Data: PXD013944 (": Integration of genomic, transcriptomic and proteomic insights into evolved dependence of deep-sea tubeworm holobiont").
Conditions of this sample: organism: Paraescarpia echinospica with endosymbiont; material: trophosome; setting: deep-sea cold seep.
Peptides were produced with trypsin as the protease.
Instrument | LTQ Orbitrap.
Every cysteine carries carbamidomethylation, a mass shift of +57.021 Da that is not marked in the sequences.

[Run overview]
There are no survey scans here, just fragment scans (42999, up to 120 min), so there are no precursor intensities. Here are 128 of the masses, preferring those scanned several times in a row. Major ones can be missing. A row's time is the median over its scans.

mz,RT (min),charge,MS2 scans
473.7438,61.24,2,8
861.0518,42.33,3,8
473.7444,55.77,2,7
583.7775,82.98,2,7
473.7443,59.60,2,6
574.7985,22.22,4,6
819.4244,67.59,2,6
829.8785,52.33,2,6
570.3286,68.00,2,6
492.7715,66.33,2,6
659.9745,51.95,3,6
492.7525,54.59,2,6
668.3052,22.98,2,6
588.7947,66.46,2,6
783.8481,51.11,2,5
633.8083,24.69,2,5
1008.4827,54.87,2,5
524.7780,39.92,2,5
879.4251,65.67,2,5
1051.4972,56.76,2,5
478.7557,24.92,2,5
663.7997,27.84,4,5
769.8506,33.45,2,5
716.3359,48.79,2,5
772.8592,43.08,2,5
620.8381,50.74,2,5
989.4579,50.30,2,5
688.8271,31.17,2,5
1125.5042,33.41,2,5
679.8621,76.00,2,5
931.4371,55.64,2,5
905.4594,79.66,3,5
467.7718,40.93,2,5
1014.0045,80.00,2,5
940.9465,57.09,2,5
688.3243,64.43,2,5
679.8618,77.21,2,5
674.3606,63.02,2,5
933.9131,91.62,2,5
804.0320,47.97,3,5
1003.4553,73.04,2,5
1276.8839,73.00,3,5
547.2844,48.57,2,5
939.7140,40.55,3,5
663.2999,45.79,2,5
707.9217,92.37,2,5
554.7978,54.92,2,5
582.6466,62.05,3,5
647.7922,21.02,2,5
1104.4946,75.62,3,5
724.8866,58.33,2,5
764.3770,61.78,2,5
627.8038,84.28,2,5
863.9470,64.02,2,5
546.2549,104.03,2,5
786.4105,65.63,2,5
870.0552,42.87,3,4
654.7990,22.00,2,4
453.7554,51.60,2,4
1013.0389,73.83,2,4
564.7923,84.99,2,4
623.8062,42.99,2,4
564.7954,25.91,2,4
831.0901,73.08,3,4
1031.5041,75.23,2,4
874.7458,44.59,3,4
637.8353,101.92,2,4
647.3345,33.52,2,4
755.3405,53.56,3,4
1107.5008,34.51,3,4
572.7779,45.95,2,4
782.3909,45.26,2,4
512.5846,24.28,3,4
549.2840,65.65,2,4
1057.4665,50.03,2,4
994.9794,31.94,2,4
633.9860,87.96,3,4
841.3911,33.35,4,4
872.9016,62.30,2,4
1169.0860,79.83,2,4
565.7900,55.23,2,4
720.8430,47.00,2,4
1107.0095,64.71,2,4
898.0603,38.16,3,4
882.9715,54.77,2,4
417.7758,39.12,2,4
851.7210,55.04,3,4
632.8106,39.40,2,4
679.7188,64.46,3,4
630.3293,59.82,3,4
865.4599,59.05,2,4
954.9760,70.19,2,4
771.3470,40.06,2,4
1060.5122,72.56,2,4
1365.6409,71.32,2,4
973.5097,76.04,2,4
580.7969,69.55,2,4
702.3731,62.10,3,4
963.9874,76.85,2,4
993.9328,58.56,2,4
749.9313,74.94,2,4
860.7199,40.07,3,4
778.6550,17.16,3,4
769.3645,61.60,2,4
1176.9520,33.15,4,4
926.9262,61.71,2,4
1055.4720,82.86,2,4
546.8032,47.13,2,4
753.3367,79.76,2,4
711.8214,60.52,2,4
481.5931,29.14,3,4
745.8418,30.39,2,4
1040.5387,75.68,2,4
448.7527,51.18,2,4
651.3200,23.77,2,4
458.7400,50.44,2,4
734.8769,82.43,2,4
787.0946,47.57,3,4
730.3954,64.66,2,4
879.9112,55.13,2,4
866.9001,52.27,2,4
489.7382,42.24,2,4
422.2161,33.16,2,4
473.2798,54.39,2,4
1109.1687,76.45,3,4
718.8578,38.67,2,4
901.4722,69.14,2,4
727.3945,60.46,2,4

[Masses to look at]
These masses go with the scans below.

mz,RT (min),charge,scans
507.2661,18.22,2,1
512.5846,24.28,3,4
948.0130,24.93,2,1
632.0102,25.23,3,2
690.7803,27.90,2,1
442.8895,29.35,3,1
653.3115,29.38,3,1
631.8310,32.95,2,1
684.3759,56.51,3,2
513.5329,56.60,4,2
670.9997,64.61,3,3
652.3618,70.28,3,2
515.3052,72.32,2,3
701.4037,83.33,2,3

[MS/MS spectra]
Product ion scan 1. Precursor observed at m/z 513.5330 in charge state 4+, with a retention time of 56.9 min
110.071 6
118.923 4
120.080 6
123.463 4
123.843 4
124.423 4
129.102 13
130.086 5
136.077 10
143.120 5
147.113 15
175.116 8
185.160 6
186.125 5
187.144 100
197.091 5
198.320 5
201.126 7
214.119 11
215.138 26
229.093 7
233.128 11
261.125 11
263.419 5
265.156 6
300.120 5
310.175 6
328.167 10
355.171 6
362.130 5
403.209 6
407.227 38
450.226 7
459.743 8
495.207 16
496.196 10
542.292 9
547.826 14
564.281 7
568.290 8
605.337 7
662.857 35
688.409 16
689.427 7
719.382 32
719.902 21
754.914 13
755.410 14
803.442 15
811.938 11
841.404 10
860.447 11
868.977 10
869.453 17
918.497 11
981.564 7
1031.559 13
Peptide: TLVNNALDDLHRPALPYK picked at isotope +1 (secure)
Explained peaks:
187.144: a2
407.227: y3
662.857: y11^2
719.382: y12^2
215.138: b2
688.409: y6
147.113: y1
755.410: y13^2 iso1
547.826: y9^2
754.914: y13^2
129.102: y1-18
811.938: y14^2
233.128: PY-28 internal
860.447: y15-17^2
214.119: VN internal
918.497: y16^2
261.125: PY internal
136.077: immonium Y
542.292: b5
605.337: y10^2
981.564: y8
229.093: NN internal
310.175: y2
110.071: immonium H
186.125: VN-28 internal
130.086: y1-17

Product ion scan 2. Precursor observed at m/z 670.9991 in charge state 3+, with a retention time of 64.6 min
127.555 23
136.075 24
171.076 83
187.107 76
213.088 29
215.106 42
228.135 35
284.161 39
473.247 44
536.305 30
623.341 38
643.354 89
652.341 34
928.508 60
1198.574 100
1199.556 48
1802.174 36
Peptide: DVIGLGAGEPDFDTPEHIK picked at isotope +1 (uncertain)
Explained peaks:
1198.574: y10
187.107: a2
215.106: b2
623.341: y5
228.135: GLG internal

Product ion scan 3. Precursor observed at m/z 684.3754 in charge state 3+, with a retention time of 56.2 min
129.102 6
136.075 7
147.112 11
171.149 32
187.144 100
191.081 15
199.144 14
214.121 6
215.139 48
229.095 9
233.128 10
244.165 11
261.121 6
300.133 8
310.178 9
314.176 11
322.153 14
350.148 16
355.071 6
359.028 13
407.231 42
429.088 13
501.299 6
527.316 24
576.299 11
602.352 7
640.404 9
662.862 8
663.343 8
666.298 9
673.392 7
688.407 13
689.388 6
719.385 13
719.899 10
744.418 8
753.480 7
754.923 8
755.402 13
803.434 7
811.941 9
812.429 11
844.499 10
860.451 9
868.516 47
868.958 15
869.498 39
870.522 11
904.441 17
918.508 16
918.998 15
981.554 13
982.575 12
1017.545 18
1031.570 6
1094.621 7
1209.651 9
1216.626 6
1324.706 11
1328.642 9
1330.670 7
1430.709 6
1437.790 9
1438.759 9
Peptide: TLVNNALDDLHRPALPYK picked at isotope +1 (secure)
Explained peaks:
187.144: a2
215.139: b2
407.231: y3
918.508: y16^2
868.958: y15^2
981.554: y8
688.407: y6
719.385: y12^2
1324.706: y11
147.112: y1
844.499: y7
860.451: y15-17^2
1209.651: y10
811.941: y14^2
229.095: NN internal
1437.790: y12
310.178: y2
300.133: NNA internal
754.923: y13^2
662.862: y11^2
136.075: immonium Y
803.434: y14-17^2
214.121: VN internal
129.102: y1-18

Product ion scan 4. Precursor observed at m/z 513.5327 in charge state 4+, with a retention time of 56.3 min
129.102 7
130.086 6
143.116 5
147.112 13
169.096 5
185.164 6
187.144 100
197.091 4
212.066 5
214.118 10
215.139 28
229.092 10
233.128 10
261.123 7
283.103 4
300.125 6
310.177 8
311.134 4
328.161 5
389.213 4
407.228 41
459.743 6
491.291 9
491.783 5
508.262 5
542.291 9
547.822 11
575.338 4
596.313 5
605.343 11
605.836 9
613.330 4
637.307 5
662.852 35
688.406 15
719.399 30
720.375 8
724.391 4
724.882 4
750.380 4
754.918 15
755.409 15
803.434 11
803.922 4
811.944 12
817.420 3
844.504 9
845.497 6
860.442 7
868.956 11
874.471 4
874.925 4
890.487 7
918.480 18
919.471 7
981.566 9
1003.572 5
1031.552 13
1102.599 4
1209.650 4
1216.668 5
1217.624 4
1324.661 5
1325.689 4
Peptide: TLVNNALDDLHRPALPYK picked at isotope +1 (secure)
Explained peaks:
187.144: a2
407.228: y3
662.852: y11^2
719.399: y12^2
215.139: b2
918.480: y16^2
688.406: y6
754.918: y13^2
147.112: y1
811.944: y14^2
868.956: y15^2
803.434: y14-17^2
605.343: y10^2
547.822: y9^2
233.128: PY-28 internal
214.118: VN internal
229.092: NN internal
542.291: b5
981.566: y8
491.291: y8^2
844.504: y7
310.177: y2
129.102: y1-18
261.123: PY internal
860.442: y15-17^2
130.086: y1-17
328.161: VNN internal
596.313: b6-17
169.096: PA internal
613.330: b6
1209.650: y10

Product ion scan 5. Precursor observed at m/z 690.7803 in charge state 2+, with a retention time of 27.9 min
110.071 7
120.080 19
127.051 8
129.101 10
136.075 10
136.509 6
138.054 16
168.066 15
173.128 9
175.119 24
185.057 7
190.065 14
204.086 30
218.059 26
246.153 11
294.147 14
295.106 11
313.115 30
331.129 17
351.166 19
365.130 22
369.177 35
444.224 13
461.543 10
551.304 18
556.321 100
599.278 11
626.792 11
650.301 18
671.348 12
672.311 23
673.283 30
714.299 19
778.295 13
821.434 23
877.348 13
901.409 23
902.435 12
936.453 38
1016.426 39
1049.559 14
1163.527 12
Peptide: CGFDDDDPNVAR (secure)
Explained peaks:
556.321: y5
1016.426: y9
218.059: b2
175.119: y1
901.409: y8
365.130: b3
120.080: immonium F
190.065: a2
671.348: y6
246.153: y2

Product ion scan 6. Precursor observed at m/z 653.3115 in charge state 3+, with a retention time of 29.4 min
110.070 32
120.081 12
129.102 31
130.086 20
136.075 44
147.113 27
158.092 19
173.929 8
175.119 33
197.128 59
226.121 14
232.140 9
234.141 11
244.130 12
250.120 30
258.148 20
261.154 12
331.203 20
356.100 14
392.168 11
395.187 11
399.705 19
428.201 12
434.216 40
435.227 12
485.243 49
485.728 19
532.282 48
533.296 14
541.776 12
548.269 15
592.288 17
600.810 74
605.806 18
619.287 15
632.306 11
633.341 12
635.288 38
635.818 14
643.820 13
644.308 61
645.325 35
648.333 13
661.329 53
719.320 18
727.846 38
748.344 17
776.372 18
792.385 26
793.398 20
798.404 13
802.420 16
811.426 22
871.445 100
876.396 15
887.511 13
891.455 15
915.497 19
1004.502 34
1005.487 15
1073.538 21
Peptide: RFLDEHGNLQEDEVEK (secure)
Explained peaks:
644.308: b5-17
661.329: b5
532.282: b4
727.846: b12^2
110.070: immonium H
129.102: y1-18
147.113: y1
258.148: y2-18
130.086: y1-17
399.705: b6^2
719.320: b12-17^2
605.806: b10^2
748.344: y6
876.396: y7
619.287: y5
798.404: b6
120.081: immonium F
428.201: b7^2
541.776: b9^2
633.341: a5

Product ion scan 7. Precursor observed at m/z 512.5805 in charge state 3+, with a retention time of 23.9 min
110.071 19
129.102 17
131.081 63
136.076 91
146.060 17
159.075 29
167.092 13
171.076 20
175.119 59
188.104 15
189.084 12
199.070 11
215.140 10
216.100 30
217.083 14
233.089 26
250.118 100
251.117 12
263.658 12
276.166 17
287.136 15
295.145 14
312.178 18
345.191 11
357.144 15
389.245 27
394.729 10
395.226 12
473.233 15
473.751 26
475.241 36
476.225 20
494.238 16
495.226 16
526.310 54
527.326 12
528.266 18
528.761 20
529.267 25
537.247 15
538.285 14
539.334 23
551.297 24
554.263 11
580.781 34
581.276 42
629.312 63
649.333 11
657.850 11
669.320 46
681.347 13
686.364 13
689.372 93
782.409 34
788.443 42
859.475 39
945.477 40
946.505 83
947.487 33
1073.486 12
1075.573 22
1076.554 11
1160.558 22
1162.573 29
Peptide: SANTSESAVYHLTR (probable)
Explained peaks:
689.372: y5
136.076: immonium Y
946.505: y8
131.081: a2
175.119: y1
526.310: y4
788.443: y6
859.475: y7
1162.573: y10
159.075: b2
389.245: y3
473.751: y8^2
529.267: y9-18^2
1075.573: y9
110.071: immonium H
276.166: y2
287.136: ANT internal
357.144: b4-17
217.083: SE internal
538.285: y9^2
263.658: y4^2
345.191: y5^2
199.070: SE-18 internal
394.729: y6^2
215.140: LT internal

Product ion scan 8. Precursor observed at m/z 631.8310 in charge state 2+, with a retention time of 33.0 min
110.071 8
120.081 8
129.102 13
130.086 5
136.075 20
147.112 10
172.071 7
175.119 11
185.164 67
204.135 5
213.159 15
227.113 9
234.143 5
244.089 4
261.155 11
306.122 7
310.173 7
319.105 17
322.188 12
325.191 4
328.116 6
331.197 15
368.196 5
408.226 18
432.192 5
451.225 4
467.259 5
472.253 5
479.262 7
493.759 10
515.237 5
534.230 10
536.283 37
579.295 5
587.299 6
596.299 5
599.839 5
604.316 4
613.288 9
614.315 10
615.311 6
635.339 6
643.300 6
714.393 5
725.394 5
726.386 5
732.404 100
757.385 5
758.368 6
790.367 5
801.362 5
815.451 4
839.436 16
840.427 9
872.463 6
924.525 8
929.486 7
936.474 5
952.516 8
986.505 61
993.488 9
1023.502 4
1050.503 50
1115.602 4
Peptide: VIGGGM[Oxidation]PVGAFGGK (secure)
Explained peaks:
732.404: y8
185.164: a2
986.505: y12-64
1050.503: y12
536.283: y6
408.226: y4
319.105: GGGM[Oxidation] internal
213.159: b2
129.102: y1-18
261.155: y3
147.112: y1
993.488: y11
120.081: immonium F
479.262: y5
929.486: y11-64
172.071: GGG internal
872.463: y10-64
635.339: y7
936.474: y10
130.086: y1-17
472.253: PVGAF internal
467.259: b6-64
204.135: y2

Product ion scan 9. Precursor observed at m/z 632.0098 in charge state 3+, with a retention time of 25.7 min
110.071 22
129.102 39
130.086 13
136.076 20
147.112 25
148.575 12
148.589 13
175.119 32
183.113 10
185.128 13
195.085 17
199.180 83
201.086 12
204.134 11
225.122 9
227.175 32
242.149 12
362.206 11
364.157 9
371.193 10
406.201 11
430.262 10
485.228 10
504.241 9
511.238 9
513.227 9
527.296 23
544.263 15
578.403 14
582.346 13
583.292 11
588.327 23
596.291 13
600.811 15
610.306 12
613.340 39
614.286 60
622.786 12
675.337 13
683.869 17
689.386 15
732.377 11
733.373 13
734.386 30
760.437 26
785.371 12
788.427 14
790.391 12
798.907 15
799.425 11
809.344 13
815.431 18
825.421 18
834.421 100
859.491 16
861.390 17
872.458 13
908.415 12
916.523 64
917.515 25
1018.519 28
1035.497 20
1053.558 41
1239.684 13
Peptide: IIAETGAGQHGVATATVAAR (secure)
Explained peaks:
834.421: y18^2
199.180: a2
916.523: y10
175.119: y1
227.175: b2
734.386: y16^2
760.437: y8
527.296: y11^2
110.071: immonium H
825.421: y18-18^2
683.869: y15^2
859.491: y9
689.386: y7
798.907: y17^2
675.337: y15-17^2
790.391: y17-17^2
242.149: VAA internal

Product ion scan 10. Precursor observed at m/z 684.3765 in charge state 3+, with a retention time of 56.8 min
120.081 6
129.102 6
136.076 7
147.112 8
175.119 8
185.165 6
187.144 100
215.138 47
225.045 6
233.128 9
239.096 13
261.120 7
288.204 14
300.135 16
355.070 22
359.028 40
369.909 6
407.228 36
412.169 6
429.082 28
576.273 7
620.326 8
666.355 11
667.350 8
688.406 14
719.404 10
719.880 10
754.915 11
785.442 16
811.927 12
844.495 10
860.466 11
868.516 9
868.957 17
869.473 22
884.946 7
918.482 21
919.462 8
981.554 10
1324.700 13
Peptide: TLVNNALDDLHRPALPYK picked at isotope +1 (secure)
Explained peaks:
187.144: a2
215.138: b2
407.228: y3
918.482: y16^2
868.957: y15^2
688.406: y6
1324.700: y11
811.927: y14^2
754.915: y13^2
719.404: y12^2
981.554: y8
844.495: y7
147.112: y1
136.076: immonium Y
129.102: y1-18

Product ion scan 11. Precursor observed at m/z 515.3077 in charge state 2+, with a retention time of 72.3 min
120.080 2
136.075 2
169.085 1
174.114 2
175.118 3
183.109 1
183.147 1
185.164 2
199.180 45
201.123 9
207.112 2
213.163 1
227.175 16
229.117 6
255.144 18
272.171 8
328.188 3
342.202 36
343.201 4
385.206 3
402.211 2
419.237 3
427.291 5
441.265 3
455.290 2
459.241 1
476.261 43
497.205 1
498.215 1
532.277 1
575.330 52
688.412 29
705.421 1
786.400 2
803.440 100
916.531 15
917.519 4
Peptide: LLDIVGFPR (secure)
Explained peaks:
803.440: y7
575.330: y5
199.180: a2
476.261: y4
342.202: b3
688.412: y6
255.144: y2-17
227.175: b2
916.531: y8
201.123: LD-28 internal
272.171: y2
229.117: LD internal
427.291: a4
175.118: y1
385.206: DIVG internal
419.237: y3
328.188: DIV internal
402.211: y3-17
455.290: b4
120.080: immonium F

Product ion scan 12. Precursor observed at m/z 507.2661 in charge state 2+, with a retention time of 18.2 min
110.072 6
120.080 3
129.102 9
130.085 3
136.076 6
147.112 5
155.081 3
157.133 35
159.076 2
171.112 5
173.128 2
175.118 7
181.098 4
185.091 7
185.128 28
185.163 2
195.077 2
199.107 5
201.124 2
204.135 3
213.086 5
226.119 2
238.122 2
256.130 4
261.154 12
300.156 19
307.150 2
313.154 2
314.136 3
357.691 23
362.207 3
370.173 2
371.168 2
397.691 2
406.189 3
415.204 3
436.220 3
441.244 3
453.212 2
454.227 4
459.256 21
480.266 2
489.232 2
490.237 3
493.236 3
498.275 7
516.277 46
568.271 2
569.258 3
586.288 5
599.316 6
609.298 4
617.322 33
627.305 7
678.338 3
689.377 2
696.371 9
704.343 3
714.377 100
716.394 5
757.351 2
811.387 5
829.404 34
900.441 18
Peptide: LADPTGPTGGK (secure)
Explained peaks:
714.377: y8
516.277: y6
157.133: a2
829.404: y9
617.322: y7
185.128: b2
357.691: y8^2
459.256: y5
300.156: b3
900.441: y10
261.154: y3
696.371: y8-18
129.102: y1-18
185.091: DP-28 internal
599.316: y7-18
171.112: PT-28 internal
199.107: PT internal
811.387: y9-18
213.086: DP internal
147.112: y1
454.227: PTGPT internal
256.130: PTG internal
181.098: PT-18 internal
441.244: y5-18
415.204: y9^2
155.081: GP internal
362.207: y4
130.085: y1-17
314.136: DPT internal
204.135: y2
159.076: TG internal

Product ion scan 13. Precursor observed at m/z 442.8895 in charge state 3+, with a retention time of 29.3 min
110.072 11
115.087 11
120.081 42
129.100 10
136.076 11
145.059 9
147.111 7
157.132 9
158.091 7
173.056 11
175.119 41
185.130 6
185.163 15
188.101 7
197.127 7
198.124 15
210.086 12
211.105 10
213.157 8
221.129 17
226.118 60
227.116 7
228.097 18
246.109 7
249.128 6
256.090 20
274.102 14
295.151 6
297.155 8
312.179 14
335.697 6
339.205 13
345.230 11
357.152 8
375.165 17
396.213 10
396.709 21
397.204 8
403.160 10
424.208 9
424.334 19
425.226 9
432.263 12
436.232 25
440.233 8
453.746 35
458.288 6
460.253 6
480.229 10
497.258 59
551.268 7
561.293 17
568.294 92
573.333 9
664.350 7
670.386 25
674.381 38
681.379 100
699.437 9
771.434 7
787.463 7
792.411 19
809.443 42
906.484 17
Peptide: DGTFPQLAGQHR (secure)
Explained peaks:
681.379: y6
568.294: y5
226.118: PQ internal
497.258: y4
809.443: y7
120.081: immonium F
175.119: y1
453.746: y8^2
396.709: y7-17^2
256.090: b3-18
792.411: y7-17
906.484: y8
198.124: PQ-28 internal
312.179: y2
274.102: b3
339.205: PQL internal
173.056: b2
110.072: immonium H
403.160: b4-18
480.229: y4-17
157.132: LA-28 internal
145.059: a2
440.233: y3
158.091: y1-17
551.268: y5-17
246.109: a3
664.350: y6-17
249.128: y4^2
295.151: y2-17
185.130: LA internal

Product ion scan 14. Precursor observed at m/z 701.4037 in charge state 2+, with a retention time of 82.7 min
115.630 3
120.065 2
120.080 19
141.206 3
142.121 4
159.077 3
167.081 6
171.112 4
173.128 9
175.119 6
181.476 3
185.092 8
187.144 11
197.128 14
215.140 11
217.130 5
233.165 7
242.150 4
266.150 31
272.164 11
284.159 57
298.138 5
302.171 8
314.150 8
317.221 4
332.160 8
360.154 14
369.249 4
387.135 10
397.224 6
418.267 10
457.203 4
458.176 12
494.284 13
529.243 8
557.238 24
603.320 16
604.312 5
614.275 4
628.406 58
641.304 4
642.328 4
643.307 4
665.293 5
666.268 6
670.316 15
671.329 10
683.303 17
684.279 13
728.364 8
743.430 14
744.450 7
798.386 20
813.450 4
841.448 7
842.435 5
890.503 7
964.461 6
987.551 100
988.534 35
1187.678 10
Peptide: ITSIPFDPLTGLK (secure)
Explained peaks:
987.551: y9
628.406: y6
284.159: b3-18
120.080: immonium F
360.154: PFD internal
743.430: y7
197.128: b2-18
494.284: y9^2
272.164: LTG internal
187.144: a2
215.140: b2
418.267: y4
1187.678: y11
302.171: b3
890.503: y8
317.221: y3
171.112: GL internal
159.077: TG internal

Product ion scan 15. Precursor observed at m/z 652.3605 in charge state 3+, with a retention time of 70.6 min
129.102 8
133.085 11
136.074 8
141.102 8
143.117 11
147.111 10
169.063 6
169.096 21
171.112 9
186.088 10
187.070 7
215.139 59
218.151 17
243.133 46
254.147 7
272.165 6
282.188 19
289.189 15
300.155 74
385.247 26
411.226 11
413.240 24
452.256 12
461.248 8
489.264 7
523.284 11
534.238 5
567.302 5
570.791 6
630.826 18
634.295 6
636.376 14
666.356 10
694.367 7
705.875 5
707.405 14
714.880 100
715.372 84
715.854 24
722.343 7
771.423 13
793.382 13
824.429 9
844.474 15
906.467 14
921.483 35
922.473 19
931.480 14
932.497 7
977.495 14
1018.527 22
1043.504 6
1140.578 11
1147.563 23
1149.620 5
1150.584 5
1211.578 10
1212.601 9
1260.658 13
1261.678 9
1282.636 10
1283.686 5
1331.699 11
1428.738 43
Peptide: IEGIIPALESSHALAYAAK picked at isotope +1 (secure)
Explained peaks:
714.880: y14^2
300.155: b3
215.139: a2
243.133: b2
1428.738: y14
385.247: a4
413.240: b4
1147.563: y11
1018.527: y10
169.096: PA internal
630.826: y12^2
218.151: y2
289.189: y3
844.474: y8
636.376: y6
707.405: y7
771.423: y15^2
1260.658: y12
452.256: y4
411.226: PALE internal
523.284: y5
143.117: GI-28 internal
1331.699: y13
666.356: y13^2
147.111: y1
171.112: GI internal
824.429: b16-18^2
136.074: immonium Y
141.102: PA-28 internal
129.102: y1-18
187.070: EG internal
272.165: a3
169.063: EG-18 internal
705.875: y14-18^2

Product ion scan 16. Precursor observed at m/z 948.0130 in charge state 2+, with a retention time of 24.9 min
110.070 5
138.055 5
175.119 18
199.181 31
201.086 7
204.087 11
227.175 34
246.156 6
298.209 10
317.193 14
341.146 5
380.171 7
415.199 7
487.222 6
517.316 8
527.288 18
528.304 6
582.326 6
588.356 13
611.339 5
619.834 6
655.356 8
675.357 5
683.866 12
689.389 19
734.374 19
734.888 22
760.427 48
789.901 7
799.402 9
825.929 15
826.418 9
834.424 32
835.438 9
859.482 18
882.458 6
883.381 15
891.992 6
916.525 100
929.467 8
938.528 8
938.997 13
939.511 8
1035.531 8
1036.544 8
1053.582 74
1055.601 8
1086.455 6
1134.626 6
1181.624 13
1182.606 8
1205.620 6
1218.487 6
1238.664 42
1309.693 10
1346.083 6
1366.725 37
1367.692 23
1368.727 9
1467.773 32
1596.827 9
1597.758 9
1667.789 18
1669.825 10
Peptide: IIAETGAGQHGVATATVAAR picked at isotope +1 (secure)
Explained peaks:
916.525: y10
1053.582: y11
760.427: y8
1238.664: y13
1366.725: y15
227.175: b2
1467.773: y16
834.424: y18^2
199.181: a2
689.389: y7
734.374: y16^2
175.119: y1
859.482: y9
527.288: y11^2
825.929: y18-17^2
317.193: y3
588.356: y6
1181.624: y12
938.997: prec-17^2
683.866: y15^2
298.209: b3
1309.693: y14
1596.827: y17
517.316: y5
1036.544: y11-17
1035.531: b11
655.356: y14^2
201.086: AE internal
789.901: y17-18^2
528.304: b5
882.458: y19-17^2
246.156: y2
619.834: y13^2
582.326: y12-18^2
1205.620: b13
110.070: immonium H
675.357: y15-17^2

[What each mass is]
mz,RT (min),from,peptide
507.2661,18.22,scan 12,LADPTGPTGGK
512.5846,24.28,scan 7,SANTSESAVYHLTR
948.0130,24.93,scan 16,IIAETGAGQHGVATATVAAR picked at isotope +1
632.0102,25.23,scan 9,IIAETGAGQHGVATATVAAR
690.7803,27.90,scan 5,CGFDDDDPNVAR
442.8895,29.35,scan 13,DGTFPQLAGQHR
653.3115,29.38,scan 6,RFLDEHGNLQEDEVEK
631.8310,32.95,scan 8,VIGGGM[Oxidation]PVGAFGGK
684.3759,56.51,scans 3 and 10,TLVNNALDDLHRPALPYK picked at isotope +1
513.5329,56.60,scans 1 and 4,TLVNNALDDLHRPALPYK picked at isotope +1
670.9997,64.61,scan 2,DVIGLGAGEPDFDTPEHIK picked at isotope +1 (uncertain)
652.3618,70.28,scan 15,IEGIIPALESSHALAYAAK picked at isotope +1
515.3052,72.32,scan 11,LLDIVGFPR
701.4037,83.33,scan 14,ITSIPFDPLTGLK